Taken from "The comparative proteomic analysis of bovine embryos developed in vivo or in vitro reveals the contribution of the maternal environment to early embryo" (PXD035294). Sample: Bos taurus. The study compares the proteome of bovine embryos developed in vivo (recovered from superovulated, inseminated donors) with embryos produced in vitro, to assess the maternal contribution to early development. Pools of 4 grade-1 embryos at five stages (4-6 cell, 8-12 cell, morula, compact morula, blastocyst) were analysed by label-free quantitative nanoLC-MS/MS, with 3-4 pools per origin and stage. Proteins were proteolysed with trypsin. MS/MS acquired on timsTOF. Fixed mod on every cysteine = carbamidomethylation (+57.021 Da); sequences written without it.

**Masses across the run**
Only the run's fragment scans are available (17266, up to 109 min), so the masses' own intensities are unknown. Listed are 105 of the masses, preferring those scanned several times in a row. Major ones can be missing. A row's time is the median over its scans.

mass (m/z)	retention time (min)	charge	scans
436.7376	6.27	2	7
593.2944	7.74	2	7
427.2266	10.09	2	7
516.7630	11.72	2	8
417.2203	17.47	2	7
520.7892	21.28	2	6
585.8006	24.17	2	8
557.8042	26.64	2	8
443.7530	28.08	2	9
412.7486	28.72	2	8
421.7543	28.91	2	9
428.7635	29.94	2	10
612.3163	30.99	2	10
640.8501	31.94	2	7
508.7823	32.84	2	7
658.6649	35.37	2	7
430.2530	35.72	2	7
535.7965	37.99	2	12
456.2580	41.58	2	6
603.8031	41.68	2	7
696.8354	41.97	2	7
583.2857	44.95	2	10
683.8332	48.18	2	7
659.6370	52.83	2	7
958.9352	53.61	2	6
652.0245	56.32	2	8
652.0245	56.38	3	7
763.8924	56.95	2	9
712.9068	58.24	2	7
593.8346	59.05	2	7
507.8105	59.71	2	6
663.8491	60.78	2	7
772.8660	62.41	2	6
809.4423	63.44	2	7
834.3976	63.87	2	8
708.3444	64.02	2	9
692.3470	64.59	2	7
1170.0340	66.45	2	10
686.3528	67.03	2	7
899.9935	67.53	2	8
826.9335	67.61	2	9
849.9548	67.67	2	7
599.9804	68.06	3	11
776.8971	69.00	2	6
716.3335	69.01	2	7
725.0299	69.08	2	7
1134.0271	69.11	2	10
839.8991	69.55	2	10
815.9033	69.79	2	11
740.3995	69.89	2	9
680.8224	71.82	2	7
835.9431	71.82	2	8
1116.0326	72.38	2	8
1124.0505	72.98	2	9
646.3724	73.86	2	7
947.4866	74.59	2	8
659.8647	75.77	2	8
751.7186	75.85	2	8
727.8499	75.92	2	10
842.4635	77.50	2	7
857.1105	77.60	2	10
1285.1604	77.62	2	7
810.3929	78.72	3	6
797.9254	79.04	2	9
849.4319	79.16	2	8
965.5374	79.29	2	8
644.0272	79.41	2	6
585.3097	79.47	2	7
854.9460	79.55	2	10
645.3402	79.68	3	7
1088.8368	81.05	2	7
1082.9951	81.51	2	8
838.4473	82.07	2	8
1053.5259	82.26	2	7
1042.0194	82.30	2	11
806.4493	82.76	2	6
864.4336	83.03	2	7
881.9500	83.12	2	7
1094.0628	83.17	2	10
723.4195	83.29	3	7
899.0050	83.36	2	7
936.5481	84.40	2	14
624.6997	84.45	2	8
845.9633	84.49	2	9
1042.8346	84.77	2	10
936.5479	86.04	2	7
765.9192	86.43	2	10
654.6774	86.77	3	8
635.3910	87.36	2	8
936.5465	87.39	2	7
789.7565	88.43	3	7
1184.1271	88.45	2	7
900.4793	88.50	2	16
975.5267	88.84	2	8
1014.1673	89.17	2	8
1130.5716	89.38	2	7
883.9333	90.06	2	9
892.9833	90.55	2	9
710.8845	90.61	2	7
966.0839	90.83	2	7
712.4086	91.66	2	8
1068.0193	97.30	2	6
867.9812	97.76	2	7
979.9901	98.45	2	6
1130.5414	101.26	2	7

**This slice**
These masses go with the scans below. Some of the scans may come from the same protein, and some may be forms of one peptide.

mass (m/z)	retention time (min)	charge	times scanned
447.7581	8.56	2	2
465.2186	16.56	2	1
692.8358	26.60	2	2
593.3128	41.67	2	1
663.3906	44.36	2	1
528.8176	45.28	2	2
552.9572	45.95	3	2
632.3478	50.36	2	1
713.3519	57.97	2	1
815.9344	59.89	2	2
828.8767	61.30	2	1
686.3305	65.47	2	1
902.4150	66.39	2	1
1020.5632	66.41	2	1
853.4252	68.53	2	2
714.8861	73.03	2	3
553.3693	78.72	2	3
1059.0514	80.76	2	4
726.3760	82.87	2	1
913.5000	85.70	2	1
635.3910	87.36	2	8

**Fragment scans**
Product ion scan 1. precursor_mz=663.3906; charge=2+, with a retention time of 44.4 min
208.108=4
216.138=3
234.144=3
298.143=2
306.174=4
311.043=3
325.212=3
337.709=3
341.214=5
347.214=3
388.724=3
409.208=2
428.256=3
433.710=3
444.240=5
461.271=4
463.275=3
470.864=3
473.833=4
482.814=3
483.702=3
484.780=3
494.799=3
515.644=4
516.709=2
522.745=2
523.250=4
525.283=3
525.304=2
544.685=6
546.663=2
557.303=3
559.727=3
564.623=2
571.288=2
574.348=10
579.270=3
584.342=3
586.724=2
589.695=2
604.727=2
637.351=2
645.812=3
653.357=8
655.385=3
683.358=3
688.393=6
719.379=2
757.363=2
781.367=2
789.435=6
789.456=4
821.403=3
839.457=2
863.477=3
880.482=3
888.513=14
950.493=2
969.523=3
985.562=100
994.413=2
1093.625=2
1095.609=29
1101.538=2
Peak assignments: 234.144 = y2 +SK, 461.271 = y4 +QV, 574.348 = y5 +L, 688.393 = y6 +N, 789.456 = y7 +T, 888.513 = y8 +V, 985.562 = y9 +P, 557.303 = y10^2 +Q, 341.214 = b3 +VLQ, 216.138 = y2-H2O, 444.240 = y4-NH3, 484.780 = y9-NH3^2, 1095.609 = y10-H2O, 653.357 = int(PVTNLQ)
Best hit: VLQPVTNLQVSK - very high, 99%
Source protein: Immunoglobulin superfamily member 3 (IGSF3, A0AAA9SW71)

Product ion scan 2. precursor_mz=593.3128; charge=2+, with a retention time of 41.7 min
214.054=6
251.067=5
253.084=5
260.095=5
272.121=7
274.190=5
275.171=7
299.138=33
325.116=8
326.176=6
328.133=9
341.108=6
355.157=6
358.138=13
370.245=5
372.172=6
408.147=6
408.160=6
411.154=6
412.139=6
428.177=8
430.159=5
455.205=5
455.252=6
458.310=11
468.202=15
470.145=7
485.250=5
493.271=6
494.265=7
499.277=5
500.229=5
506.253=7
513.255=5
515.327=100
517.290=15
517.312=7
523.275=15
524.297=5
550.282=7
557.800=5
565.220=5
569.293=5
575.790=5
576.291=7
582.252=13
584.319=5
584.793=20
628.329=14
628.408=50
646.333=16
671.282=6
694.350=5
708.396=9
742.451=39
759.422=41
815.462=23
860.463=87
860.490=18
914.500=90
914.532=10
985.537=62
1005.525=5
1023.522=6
Peak assignments: 274.190 = y2 +VR, 458.310 = y4 +AL, 515.327 = y5 +G, 628.408 = y6 +L, 742.451 = y7 +N, 914.500 = y9 +GD, 985.537 = y10 +A, 493.271 = y10^2, 557.800 = y11^2 +E, 272.121 = b3 +AEA, 370.245 = y3-NH3, 584.319 = prec-H2O^2, 584.793 = prec-NH3^2
Best hit: AEAGDNLGALVR - very high, 99%
Source protein: Elongation factor Tu, mitochondrial (TUFM, P49410)
Probably mixed in: YYTLEEIQK (2+, m/z 593.81): 275.171 = y2, 428.177 = b3, 646.333 = y5, 759.422 = y6, 860.463 = y7

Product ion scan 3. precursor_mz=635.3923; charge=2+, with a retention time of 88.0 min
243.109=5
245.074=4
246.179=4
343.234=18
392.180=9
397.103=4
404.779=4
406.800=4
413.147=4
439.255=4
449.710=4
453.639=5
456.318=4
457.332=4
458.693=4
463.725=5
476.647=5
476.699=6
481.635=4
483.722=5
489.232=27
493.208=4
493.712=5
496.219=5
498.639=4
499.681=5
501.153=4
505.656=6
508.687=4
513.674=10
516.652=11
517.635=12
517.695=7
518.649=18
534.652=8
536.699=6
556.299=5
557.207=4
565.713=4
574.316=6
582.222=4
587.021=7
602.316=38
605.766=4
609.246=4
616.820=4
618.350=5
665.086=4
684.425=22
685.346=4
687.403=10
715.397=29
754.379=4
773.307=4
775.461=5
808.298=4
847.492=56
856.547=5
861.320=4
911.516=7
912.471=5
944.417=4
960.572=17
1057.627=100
Peak assignments: 246.179 = y2 +VK, 343.234 = y3 +P, 456.318 = y4 +I, 684.425 = y6 +DL, 847.492 = y7 +Y, 960.572 = y8 +I, 1057.627 = y9 +P, 392.180 = int(IYD), 439.255 = int(DLIP), 489.232 = int(PIYD), 602.316 = int(PIYDL), 715.397 = int(PIYDLI)
Best hit: LVPIYDLIPVK - very high, 99%
Source protein: Complement component C9 (C9, Q3MHN2)

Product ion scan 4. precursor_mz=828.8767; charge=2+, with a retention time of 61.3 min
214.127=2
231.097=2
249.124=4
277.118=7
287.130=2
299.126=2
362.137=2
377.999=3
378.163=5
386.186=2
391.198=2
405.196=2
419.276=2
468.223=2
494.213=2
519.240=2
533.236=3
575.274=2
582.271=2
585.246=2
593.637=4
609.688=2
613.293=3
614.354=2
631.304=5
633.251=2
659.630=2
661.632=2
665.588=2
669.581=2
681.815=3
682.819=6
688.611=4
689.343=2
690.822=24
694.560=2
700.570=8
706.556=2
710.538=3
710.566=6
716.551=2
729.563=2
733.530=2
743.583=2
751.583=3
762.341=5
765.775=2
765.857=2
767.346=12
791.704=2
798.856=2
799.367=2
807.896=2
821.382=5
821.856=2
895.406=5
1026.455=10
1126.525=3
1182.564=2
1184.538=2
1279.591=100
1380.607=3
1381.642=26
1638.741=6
Peak assignments: 405.196 = y3 +EEK, 519.240 = y4 +N, 767.346 = y6 +FT, 895.406 = y7 +Q, 1026.455 = y8 +M, 1182.564 = y10 +GV, 1279.591 = y11 +P, 690.822 = y12^2 +T, 277.118 = b2 +FE, 378.163 = b3 +T, 631.304 = b6 +PGV, 762.341 = b7 +M, 681.815 = y12-H2O^2, 613.293 = b6-H2O, 249.124 = a2, 231.097 = int(ET)
Best hit: FETPGVMQFTNEEK - very high, 99%
Source protein: 2-oxoglutarate dehydrogenase complex component E1 (OGDH, Q148N0)

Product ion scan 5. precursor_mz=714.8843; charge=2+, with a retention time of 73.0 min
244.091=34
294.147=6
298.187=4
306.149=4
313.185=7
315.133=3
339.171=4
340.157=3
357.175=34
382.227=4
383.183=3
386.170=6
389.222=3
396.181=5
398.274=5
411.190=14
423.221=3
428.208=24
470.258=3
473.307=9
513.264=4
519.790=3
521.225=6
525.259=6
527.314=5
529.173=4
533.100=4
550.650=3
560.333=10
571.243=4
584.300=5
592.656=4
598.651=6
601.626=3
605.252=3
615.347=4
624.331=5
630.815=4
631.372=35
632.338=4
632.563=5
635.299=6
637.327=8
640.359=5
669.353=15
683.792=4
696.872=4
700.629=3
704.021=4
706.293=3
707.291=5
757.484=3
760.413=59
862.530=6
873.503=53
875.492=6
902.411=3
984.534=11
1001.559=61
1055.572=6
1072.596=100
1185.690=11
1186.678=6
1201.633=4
Peak assignments: 473.307 = y5, 560.333 = y6 +S, 631.372 = y7 +A, 760.413 = y8 +E, 873.503 = y9 +L, 1001.559 = y10 +Q, 1072.596 = y11 +A, 1185.690 = y12 +I, 244.091 = b2 +DQ, 357.175 = b3 +I, 428.208 = b4 +A, 669.353 = b6 +QL, 984.534 = y10-NH3, 1055.572 = y11-NH3, 411.190 = b4-NH3, 313.185 = int(QIA)
Best hit: DQIAQLEASLAAAK - very high, 99%
Source protein: Lamin-B1 (LMNB1, A0AAA9TNY2)

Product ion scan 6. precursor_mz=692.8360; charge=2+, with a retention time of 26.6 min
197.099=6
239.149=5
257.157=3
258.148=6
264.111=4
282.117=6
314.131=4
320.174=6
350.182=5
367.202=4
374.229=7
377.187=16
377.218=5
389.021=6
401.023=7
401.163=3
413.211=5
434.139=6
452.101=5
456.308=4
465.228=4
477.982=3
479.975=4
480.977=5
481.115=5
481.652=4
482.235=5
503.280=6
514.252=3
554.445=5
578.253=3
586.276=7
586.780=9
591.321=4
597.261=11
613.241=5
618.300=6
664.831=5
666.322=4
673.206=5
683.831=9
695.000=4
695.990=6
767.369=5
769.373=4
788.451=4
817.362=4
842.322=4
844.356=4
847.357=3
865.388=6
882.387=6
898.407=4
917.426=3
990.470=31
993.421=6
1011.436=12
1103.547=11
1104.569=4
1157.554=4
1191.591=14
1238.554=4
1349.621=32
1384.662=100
Peak assignments: 503.280 = y4, 618.300 = y5 +D, 990.470 = y9, 1103.547 = y10 +L, 282.117 = b3 +GHS, 482.235 = b5 +LS, 597.261 = b6 +D, 767.369 = b8 +GL, 882.387 = b9 +D, 1011.436 = b10 +E, 1238.554 = b12 +VQ, 257.157 = y2-H2O, 258.148 = y2-NH3, 586.780 = y11-H2O^2, 264.111 = b3-H2O, 377.187 = b4-H2O, 993.421 = b10-H2O, 683.831 = prec-H2O^2, 1384.662 = prec, 401.163 = int(DGLD)
Best hit: GHSLSDGLDEVQK - very high, 99%
Source protein: Metaxin-2 (MTX2, F6RBN9)

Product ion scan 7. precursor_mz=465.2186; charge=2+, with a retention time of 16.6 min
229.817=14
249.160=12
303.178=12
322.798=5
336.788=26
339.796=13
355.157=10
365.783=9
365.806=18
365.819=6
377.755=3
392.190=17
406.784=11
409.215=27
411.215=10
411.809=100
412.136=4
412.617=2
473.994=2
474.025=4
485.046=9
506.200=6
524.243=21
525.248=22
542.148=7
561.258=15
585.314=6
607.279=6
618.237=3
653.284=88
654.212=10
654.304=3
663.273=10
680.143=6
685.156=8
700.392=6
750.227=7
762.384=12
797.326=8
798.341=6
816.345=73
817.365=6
Peak assignments: 409.215 = y3 +AYR, 524.243 = y4 +D, 653.284 = y5 +E, 816.345 = y6 +Y, 392.190 = y3-NH3, 798.341 = y6-H2O, 249.160 = a2
Best hit: IYEDAYR - very high, 98%
Source protein: Transcription factor A, mitochondrial (TFAM, Q0II87)

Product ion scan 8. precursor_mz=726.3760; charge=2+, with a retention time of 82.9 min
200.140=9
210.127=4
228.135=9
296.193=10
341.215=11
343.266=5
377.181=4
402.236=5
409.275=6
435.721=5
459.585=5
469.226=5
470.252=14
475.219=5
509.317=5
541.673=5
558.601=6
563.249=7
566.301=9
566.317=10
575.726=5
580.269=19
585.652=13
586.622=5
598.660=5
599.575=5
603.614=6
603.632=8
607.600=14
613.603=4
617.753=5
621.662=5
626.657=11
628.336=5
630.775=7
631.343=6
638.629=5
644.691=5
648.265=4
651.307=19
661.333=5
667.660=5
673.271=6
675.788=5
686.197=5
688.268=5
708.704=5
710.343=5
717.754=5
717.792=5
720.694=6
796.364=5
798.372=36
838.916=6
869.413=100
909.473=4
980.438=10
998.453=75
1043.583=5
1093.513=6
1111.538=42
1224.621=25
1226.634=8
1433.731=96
Peak assignments: 580.269 = y4, 651.307 = y5 +A, 798.372 = y6 +F, 869.413 = y7 +A, 998.453 = y8 +E, 1111.538 = y9 +L, 1224.621 = y10 +I, 228.135 = b2 +QV, 341.215 = b3 +I, 563.249 = y4-NH3, 980.438 = y8-H2O, 566.317 = b5-NH3, 200.140 = a2
Best hit: QVILEAFAEFER - very high, 99%
Source protein: Metalloendopeptidase (ASTL, A0AAA9SZV8)

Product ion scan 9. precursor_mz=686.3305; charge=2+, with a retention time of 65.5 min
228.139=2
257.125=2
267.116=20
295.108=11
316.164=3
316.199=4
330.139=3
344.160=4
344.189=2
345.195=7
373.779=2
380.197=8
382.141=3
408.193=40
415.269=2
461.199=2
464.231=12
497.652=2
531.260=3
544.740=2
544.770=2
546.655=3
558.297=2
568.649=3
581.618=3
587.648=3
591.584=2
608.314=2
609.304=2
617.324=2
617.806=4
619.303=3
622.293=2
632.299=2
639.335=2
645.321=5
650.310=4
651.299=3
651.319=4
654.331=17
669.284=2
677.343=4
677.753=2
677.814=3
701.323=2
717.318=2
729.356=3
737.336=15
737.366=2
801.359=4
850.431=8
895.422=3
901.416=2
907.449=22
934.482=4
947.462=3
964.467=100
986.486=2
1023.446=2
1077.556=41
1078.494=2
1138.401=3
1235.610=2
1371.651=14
Peak assignments: 464.231 = y4, 650.310 = y5 +W, 737.336 = y6 +S, 850.431 = y7 +L, 907.449 = y8 +G, 964.467 = y9 +G, 1077.556 = y10 +I, 295.108 = b2 +M(+15.99)F, 408.193 = b3 +I, 1023.446 = b9, 632.299 = y5-H2O, 267.116 = a2, 380.197 = a3, 654.331 = prec-CH4SO^2, 677.814 = prec-NH3^2, 1371.651 = prec
Best hit: M(+15.99)FIGGLSWDTTK - very high, 99%
Source protein: Heterogeneous nuclear ribonucleoprotein D0 (HNRNPD, A0A3Q1M8I4)

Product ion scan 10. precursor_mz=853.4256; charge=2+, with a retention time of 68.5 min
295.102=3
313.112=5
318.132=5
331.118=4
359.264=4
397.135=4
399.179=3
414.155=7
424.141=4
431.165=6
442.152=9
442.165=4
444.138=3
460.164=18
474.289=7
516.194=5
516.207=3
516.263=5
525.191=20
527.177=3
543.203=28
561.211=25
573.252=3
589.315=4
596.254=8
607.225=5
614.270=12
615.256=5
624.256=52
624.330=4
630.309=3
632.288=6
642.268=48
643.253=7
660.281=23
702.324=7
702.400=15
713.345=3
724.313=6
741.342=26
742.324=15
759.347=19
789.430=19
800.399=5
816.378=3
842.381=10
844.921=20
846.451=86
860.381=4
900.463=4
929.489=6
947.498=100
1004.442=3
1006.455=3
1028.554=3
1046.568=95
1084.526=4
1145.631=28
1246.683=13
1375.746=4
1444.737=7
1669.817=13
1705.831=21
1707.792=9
Peak assignments: 359.264 = y3 +LVK, 474.289 = y4 +D, 589.315 = y5 +D, 702.400 = y6 +L, 789.430 = y7 +S, 846.451 = y8 +G, 947.498 = y9 +T, 1046.568 = y10 +V, 1145.631 = y11 +V, 1246.683 = y12 +T, 460.164 = b4, 561.211 = b5 +T, 660.281 = b6 +V, 759.347 = b7 +V, 1004.442 = b10 +TGS, 929.489 = y9-H2O, 1028.554 = y10-H2O, 1444.737 = y14-H2O, 313.112 = b3-H2O, 442.152 = b4-H2O, 543.203 = b5-H2O, 642.268 = b6-H2O, 643.253 = b6-NH3, 741.342 = b7-H2O, 742.324 = b7-NH3, 842.381 = b8-H2O, 632.288 = a6, 1705.831 = prec
Best hit: ENSETVVTGSLDDLVK - very high, 99%
Source protein: Superkiller complex protein 8 (SKIC8, Q32LN7)

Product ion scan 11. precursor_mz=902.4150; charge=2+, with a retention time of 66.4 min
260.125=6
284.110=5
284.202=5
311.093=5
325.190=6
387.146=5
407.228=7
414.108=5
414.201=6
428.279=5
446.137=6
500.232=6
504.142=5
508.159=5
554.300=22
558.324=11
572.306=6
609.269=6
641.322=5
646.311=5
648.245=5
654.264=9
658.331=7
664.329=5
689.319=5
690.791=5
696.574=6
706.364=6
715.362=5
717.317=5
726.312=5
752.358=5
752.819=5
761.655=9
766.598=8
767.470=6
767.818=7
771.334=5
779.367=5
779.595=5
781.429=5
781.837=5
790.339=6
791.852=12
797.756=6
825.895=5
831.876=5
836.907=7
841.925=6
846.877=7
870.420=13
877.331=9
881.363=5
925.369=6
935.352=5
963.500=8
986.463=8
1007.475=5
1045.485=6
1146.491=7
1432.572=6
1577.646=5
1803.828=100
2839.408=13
Peak assignments: 407.228 = y3 +LM(+15.99)K, 554.300 = y4 +F, 986.463 = y8, 1146.491 = y9 +C, 1577.646 = y14, 284.202 = b3 +IIG, 658.331 = b7, 1432.572 = y12-NH3, 870.420 = prec-CH4SO^2, 1803.828 = prec
Best hit: IIGATDSCGDLM(+15.99)FLM(+15.99)K - high, 90%
Source protein: Chromobox 5 (CBX5, A0ABI0NN18)

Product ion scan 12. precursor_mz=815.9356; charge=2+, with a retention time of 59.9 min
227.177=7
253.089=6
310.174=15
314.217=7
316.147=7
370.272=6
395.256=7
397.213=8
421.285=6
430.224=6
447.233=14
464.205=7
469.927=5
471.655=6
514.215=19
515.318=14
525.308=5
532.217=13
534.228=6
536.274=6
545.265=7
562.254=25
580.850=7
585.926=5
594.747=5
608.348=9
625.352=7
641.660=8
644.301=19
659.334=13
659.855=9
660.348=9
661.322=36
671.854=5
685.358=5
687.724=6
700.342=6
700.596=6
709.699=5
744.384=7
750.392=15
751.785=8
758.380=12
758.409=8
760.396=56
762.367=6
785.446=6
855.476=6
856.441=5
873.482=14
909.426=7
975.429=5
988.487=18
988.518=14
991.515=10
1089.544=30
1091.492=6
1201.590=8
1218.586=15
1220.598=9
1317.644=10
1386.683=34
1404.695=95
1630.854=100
Peak assignments: 310.174 = y2 +YK, 447.233 = y3 +H, 562.254 = y4 +D, 661.322 = y5 +V, 760.396 = y6 +V, 873.482 = y7 +I, 988.518 = y8 +D, 1089.544 = y9 +T, 1218.586 = y10 +E, 1317.644 = y11 +V, 659.334 = y11^2, 1404.695 = y12 +S, 227.177 = b2 +LI, 758.380 = b7, 644.301 = y5-NH3, 855.476 = y7-H2O, 856.441 = y7-NH3, 536.274 = y9-H2O^2, 1201.590 = y10-NH3, 1386.683 = y12-H2O, 750.392 = y13-H2O^2, 395.256 = b4-H2O, 625.352 = b6-H2O, 1630.854 = prec, 253.089 = int(DH), 316.147 = int(SVE)
Best hit: LISVETDIVVDHYK - very high, 99%
Source protein: Heat shock protein 75 kDa, mitochondrial (TRAP1, Q2TBI4)

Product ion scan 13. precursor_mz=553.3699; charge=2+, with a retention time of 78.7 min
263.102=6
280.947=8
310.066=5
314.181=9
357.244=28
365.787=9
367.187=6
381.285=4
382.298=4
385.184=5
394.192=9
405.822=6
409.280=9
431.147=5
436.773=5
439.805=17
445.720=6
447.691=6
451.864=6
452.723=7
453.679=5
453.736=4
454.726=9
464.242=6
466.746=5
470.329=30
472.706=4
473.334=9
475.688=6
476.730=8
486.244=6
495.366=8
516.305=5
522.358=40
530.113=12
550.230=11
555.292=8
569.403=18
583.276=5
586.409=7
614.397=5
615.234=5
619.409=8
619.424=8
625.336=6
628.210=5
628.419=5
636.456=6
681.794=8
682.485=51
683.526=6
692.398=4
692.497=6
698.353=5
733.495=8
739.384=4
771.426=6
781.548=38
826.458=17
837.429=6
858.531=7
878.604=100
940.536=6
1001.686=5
Peak assignments: 357.244 = y3 +PIK, 470.329 = y4 +L, 569.403 = y5 +V, 682.485 = y6 +I, 781.548 = y7 +V, 878.604 = y8 +P, 439.805 = y8^2, 409.280 = int(PVIV), 522.358 = int(PVIVL)
Best hit: NIPVIVLPIK - very high, 99%
Source protein: Immunoglobulin superfamily member 3 (IGSF3, A0AAA9SW71)

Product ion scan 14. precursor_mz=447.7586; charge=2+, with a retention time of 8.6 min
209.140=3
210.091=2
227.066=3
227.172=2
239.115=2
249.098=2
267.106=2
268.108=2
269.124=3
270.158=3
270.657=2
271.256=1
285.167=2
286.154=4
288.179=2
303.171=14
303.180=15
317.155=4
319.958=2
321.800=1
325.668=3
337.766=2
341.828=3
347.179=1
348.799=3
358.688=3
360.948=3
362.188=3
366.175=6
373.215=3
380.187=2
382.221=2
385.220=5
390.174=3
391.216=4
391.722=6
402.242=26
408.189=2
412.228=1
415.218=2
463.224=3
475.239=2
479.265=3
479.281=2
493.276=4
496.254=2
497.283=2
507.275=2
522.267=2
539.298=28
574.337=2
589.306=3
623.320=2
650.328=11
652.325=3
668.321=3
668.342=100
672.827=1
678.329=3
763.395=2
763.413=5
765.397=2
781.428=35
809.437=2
Peak assignments: 402.242 = y3 +NIR, 539.298 = y4 +H, 270.158 = y4^2, 668.342 = y5 +E, 781.428 = y6 +I, 391.216 = y6^2, 227.172 = b2 +II, 493.276 = b4 +EH, 385.220 = y3-NH3, 522.267 = y4-NH3, 650.328 = y5-H2O, 325.668 = y5-H2O^2, 763.413 = y6-H2O, 382.221 = y6-H2O^2, 589.306 = b5-H2O, 249.098 = int(EH-H2O), 267.106 = int(EH), 380.187 = int(IEH)
Best hit: IIEHNIR - high, 95%
Source protein: Protein polybromo-1 (PBRM1, A0A3Q1LHD2)

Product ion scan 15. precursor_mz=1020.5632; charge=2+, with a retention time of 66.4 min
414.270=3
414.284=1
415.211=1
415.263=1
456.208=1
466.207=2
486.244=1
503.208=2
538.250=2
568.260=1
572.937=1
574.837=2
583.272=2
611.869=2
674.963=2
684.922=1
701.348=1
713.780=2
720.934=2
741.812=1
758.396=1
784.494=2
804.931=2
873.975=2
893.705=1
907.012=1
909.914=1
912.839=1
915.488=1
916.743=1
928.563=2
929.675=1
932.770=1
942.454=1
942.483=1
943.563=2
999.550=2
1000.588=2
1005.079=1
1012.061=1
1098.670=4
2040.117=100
Peak assignments: 414.270 = y4, 784.494 = y7 +TRI, 1098.670 = y11, 942.483 = b9, 583.272 = b6-H2O, 804.931 = b16-H2O^2, 1012.061 = prec-NH3^2
Best hit: VEDVSAVEIVGGTTRIPAVK - low, 60%
Source protein: Heat shock protein 105 kDa (HSPH1, Q0IIM3), if the peptide is right

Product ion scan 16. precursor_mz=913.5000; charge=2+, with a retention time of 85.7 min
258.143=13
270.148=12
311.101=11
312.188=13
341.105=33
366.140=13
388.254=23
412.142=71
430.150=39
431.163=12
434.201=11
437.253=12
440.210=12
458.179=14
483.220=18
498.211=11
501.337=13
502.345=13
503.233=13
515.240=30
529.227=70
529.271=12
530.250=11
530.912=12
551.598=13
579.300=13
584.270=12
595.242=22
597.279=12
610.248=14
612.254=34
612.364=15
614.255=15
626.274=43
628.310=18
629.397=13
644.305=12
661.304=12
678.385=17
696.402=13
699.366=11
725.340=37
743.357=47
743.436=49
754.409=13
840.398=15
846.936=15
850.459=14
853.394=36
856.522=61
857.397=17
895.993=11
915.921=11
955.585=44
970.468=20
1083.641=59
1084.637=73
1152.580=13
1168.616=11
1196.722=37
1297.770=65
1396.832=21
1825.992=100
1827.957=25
Peak assignments: 388.254 = y3 +IQK, 501.337 = y4 +L, 629.397 = y5 +Q, 743.436 = y6 +N, 856.522 = y7 +L, 955.585 = y8 +V, 1083.641 = y9 +Q, 1196.722 = y10 +I, 1297.770 = y11 +T, 1396.832 = y12 +V, 430.150 = b4, 529.227 = b5 +V, 743.357 = b7 +TI, 970.468 = b9 +QV, 258.143 = y2-NH3, 612.364 = y5-NH3, 341.105 = b3-H2O, 412.142 = b4-H2O, 612.254 = b6-H2O, 725.340 = b7-H2O, 853.394 = b8-H2O, 1825.992 = prec, 1084.637 = y9 iso1
Best hit: ENDAVTIQVLNQLIQK - very high, 99%
Source protein: Vacuolar protein sorting-associated protein 35 (VPS35, Q2HJG5)

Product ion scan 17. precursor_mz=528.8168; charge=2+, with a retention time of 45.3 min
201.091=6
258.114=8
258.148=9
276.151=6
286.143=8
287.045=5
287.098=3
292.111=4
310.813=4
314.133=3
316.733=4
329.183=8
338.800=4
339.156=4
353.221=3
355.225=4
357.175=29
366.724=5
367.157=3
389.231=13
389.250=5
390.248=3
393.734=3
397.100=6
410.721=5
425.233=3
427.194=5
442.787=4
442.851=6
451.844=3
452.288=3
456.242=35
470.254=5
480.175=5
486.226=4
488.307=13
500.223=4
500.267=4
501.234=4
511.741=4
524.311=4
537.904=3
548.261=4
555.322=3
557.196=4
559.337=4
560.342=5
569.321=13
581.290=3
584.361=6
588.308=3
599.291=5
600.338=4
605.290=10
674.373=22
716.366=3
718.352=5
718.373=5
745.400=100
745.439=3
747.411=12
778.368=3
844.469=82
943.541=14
Peak assignments: 276.151 = y2 +EK, 389.231 = y3 +I, 488.307 = y4 +V, 559.337 = y5 +A, 674.373 = y6 +D, 745.400 = y7 +A, 844.469 = y8 +V, 943.541 = y9 +V, 569.321 = b6, 258.148 = y2-H2O, 329.183 = y6-NH3^2, 357.175 = int(VADA)
Best hit: LVVADAVIEK - very high, 99%
Source protein: Tryptophan--tRNA ligase, mitochondrial (WARS2, Q3T099)

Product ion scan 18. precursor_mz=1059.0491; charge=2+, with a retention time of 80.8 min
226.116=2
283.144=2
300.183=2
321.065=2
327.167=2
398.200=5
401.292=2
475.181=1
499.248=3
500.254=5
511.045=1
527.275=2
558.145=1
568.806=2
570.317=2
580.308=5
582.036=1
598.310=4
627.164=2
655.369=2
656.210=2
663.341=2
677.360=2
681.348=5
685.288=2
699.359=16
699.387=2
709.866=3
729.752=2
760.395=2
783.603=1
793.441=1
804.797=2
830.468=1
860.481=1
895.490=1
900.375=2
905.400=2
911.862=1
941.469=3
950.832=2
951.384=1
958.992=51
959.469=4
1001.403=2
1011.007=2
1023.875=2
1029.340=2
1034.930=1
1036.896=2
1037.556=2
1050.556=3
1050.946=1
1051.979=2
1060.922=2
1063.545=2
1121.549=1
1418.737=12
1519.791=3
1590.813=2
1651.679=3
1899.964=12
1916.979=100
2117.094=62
Peak assignments: 401.292 = y3 +LIR, 793.441 = y7, 1418.737 = y12, 709.866 = y12^2, 1519.791 = y13 +T, 760.395 = y13^2, 1590.813 = y14 +A, 1916.979 = y17 +PQT, 958.992 = y17^2, 527.275 = b5, 598.310 = b6 +A, 699.359 = b7 +T, 895.490 = b9 +PV, 1899.964 = y17-NH3, 580.308 = b6-H2O, 681.348 = b7-H2O, 1063.545 = b10-H2O, 1050.556 = prec-NH3^2, 2117.094 = prec, 226.116 = int(PQ), 327.167 = int(PQT), 398.200 = int(PQTA), 499.248 = int(PQTAT)
Best hit: TVPQTATPVWNESASFLIR - high, 90%
Source protein: Extended synaptotagmin-1 (ESYT1, A0AAF6DMB5)

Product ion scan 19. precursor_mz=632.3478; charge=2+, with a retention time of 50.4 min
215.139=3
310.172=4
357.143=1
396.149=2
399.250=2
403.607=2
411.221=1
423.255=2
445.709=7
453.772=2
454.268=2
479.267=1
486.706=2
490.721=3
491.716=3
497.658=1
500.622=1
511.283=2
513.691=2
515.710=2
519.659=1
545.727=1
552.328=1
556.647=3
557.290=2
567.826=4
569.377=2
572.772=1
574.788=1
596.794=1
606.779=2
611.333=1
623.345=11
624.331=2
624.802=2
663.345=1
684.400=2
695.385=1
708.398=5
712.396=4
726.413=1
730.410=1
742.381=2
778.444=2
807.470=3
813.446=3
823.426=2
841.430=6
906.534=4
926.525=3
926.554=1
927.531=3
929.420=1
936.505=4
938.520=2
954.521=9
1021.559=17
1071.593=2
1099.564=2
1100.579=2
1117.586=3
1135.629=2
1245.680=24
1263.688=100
Peak assignments: 310.172 = y2 +YK, 423.255 = y3 +I, 708.398 = y5 +RE, 807.470 = y6 +V, 906.534 = y7 +V, 453.772 = y7^2, 1021.559 = y8 +D, 511.283 = y8^2, 567.826 = y9^2 +L, 712.396 = b6, 841.430 = b7 +E, 954.521 = b8 +I, 1117.586 = b9 +Y, 823.426 = b7-H2O, 936.505 = b8-H2O, 1099.564 = b9-H2O, 215.139 = a2, 684.400 = a6, 813.446 = a7, 926.525 = a8, 623.345 = prec-H2O^2, 1263.688 = prec, 927.531 = a8 iso1
Best hit: ELDVVREIYK - very high, 99%
Source protein: Formin-like protein 2 (FMNL2, A0A3Q1LSX9)

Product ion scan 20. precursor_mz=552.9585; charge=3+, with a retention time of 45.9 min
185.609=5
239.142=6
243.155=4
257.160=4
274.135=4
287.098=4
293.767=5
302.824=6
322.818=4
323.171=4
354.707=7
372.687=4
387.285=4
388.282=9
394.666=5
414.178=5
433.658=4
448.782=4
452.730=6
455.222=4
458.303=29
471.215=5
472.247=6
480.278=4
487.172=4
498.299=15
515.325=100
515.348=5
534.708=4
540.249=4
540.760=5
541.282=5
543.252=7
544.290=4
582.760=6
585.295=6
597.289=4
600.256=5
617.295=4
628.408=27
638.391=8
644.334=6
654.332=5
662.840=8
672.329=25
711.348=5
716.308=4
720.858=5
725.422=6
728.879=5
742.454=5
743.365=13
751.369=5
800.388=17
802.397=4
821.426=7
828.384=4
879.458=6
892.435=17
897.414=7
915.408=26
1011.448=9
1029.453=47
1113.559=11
Relative to scan 2, this peptide measures about 471.24 Da heavier. The peaks in common include scan 2's y4, y5, y6 and y7. Shifted by that mass, divided by the ion's charge: that scan's b3 to 743.365 (b7 here), y10^2 to 728.879 (y14^2 here).
Peak assignments: 458.303 = y4, 515.325 = y5 +G, 628.408 = y6 +L, 742.454 = y7 +N, 728.879 = y14^2, 472.247 = b4, 672.329 = b6 +AE, 743.365 = b7 +A, 800.388 = b8 +G, 915.408 = b9 +D, 1029.453 = b10 +N, 257.160 = y2-NH3, 498.299 = y5-NH3, 725.422 = y7-NH3, 662.840 = y13-NH3^2, 455.222 = b4-NH3, 897.414 = b9-H2O, 1011.448 = b10-H2O, 644.334 = a6, 287.098 = int(GDN)
Best hit: SLDRAEAGDNLGALVR - very high, 99%
Source protein: Elongation factor Tu, mitochondrial (TUFM, P49410)

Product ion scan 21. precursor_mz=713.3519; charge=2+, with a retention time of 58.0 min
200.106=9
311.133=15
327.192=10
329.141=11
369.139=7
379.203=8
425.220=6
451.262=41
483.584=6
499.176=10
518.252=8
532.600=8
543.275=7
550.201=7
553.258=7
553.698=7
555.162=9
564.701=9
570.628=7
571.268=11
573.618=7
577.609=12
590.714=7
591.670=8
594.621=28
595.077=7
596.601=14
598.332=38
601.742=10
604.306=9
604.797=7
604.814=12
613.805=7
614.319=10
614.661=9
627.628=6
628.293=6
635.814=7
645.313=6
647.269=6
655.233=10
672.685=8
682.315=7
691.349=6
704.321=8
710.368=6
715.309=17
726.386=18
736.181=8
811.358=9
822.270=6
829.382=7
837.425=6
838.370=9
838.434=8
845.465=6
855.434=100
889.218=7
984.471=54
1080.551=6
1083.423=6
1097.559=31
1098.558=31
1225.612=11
Peak assignments: 451.262 = y3 +YLR, 598.332 = y4 +F, 726.386 = y5 +Q, 855.434 = y6 +E, 984.471 = y7 +E, 1097.559 = y8 +L, 1225.612 = y9 +Q, 329.141 = b3 +EAQ, 571.268 = b5 +LE, 837.425 = y6-H2O, 604.306 = y9-H2O^2, 604.797 = y9-NH3^2, 311.133 = b3-H2O, 553.258 = b5-H2O, 543.275 = a5, 604.814 = y9-H2O^2 iso1, 1098.558 = y8 iso1
Best hit: EAQLEEQFYLR - very high, 99%
Source protein: Serine--tRNA ligase, mitochondrial (SARS2, Q9N0F3)

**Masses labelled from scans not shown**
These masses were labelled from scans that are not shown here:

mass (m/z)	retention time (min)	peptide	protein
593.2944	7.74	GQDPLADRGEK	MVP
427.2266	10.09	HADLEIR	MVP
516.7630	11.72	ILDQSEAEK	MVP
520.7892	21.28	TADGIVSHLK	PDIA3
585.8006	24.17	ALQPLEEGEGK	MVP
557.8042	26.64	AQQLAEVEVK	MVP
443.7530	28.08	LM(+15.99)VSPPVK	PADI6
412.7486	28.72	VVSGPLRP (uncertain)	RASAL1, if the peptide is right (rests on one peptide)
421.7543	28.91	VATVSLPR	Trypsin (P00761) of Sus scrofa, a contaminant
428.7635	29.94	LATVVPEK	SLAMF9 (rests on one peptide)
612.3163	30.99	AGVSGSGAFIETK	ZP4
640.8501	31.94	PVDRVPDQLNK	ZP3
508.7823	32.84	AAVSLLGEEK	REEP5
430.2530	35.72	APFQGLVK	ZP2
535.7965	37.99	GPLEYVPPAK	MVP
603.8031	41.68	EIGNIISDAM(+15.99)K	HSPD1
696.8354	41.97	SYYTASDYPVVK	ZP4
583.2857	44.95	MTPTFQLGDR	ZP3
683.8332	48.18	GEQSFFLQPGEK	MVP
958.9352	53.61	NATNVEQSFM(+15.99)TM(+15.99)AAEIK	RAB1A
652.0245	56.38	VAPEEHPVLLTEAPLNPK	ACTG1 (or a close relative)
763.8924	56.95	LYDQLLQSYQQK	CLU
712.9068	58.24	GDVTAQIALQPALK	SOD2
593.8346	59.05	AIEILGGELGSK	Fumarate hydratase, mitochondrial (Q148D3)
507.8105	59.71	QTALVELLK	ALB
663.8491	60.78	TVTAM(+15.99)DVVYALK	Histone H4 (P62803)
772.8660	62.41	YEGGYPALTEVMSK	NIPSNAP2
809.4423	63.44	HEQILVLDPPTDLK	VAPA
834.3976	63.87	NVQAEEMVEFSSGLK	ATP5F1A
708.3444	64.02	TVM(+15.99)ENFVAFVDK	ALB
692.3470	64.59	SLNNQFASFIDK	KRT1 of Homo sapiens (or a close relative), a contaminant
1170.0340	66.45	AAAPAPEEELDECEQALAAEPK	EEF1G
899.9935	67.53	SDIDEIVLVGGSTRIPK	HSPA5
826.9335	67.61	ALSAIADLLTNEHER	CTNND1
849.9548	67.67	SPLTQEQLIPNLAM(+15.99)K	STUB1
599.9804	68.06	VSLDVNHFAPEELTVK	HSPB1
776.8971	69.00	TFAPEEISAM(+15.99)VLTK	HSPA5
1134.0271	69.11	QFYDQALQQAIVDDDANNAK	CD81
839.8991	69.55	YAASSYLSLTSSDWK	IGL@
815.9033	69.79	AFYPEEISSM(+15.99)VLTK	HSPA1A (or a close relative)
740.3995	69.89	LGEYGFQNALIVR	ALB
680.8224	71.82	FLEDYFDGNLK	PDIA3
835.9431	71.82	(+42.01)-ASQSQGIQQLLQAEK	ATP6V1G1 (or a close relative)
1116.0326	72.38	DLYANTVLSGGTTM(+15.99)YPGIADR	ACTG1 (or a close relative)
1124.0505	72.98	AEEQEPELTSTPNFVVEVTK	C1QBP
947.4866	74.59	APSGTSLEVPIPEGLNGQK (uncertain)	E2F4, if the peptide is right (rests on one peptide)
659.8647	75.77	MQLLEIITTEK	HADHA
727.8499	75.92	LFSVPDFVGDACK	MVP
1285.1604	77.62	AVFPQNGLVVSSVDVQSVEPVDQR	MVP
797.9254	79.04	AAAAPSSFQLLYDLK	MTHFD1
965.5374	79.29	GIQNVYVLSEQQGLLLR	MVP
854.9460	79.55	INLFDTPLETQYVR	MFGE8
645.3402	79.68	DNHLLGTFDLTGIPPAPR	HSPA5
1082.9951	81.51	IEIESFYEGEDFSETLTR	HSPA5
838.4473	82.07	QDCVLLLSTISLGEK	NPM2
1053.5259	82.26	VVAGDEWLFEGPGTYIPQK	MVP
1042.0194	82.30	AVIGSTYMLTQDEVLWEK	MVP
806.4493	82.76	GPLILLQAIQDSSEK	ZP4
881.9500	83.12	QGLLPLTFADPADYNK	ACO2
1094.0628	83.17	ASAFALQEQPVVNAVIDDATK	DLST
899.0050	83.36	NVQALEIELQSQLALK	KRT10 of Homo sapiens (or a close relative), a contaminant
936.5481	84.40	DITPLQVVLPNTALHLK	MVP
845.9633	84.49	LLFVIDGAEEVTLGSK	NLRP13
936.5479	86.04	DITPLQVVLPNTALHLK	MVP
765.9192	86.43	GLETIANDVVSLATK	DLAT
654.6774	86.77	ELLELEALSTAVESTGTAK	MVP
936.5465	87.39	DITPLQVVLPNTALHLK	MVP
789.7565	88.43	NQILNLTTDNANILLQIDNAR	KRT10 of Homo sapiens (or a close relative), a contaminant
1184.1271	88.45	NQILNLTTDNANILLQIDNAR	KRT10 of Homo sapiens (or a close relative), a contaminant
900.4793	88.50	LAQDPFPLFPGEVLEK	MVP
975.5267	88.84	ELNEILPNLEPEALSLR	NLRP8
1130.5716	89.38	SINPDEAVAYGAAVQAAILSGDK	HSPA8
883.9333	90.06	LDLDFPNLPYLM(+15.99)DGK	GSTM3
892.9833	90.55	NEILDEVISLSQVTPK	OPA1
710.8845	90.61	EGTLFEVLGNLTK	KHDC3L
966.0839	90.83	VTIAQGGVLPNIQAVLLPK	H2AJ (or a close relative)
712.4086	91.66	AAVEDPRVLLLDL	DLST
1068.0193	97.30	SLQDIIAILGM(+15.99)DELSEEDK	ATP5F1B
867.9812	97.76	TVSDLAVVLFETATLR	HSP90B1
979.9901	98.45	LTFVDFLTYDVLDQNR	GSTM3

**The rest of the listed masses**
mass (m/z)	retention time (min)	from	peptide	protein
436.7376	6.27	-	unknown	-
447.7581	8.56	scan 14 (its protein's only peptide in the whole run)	IIEHNIR	PBRM1 (rests on one peptide)
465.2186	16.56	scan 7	IYEDAYR	TFAM
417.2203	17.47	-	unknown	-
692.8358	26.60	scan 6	GHSLSDGLDEVQK	MTX2
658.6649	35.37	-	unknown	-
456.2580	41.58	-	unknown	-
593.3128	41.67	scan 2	AEAGDNLGALVR	TUFM
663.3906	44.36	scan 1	VLQPVTNLQVSK	IGSF3
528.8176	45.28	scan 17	LVVADAVIEK	WARS2
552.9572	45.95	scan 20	SLDRAEAGDNLGALVR	TUFM
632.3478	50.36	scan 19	ELDVVREIYK	FMNL2
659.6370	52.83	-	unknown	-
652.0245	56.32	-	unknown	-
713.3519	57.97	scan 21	EAQLEEQFYLR	SARS2
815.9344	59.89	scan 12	LISVETDIVVDHYK	TRAP1
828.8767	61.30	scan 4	FETPGVMQFTNEEK	OGDH
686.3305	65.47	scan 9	M(+15.99)FIGGLSWDTTK	HNRNPD
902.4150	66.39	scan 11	IIGATDSCGDLM(+15.99)FLM(+15.99)K	CBX5
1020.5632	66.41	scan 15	VEDVSAVEIVGGTTRIPAVK (uncertain)	HSPH1, if the peptide is right
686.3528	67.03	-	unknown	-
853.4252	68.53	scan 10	ENSETVVTGSLDDLVK	SKIC8
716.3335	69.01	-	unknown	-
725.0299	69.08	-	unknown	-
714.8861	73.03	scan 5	DQIAQLEASLAAAK	LMNB1
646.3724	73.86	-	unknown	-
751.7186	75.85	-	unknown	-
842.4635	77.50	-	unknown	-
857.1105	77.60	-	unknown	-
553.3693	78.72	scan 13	NIPVIVLPIK	IGSF3
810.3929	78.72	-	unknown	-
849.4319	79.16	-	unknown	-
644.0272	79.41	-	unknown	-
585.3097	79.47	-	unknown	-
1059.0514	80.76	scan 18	TVPQTATPVWNESASFLIR	ESYT1
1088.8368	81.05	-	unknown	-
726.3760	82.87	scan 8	QVILEAFAEFER	ASTL
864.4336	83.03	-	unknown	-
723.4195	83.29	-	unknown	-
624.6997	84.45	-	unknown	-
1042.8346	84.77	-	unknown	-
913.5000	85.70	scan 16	ENDAVTIQVLNQLIQK	VPS35
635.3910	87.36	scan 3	LVPIYDLIPVK	C9
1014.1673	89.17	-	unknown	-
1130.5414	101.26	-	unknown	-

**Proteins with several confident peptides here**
- Scans 1 and 13: 2 peptides of Immunoglobulin superfamily member 3 (IGSF3, A0AAA9SW71). These scans cover residues 399-408 and 673-684 of its 1194 residues.
- Scans 2 and 20: 2 peptides of Elongation factor Tu, mitochondrial (TUFM, P49410). These scans cover residues 312-327 of its 452 residues.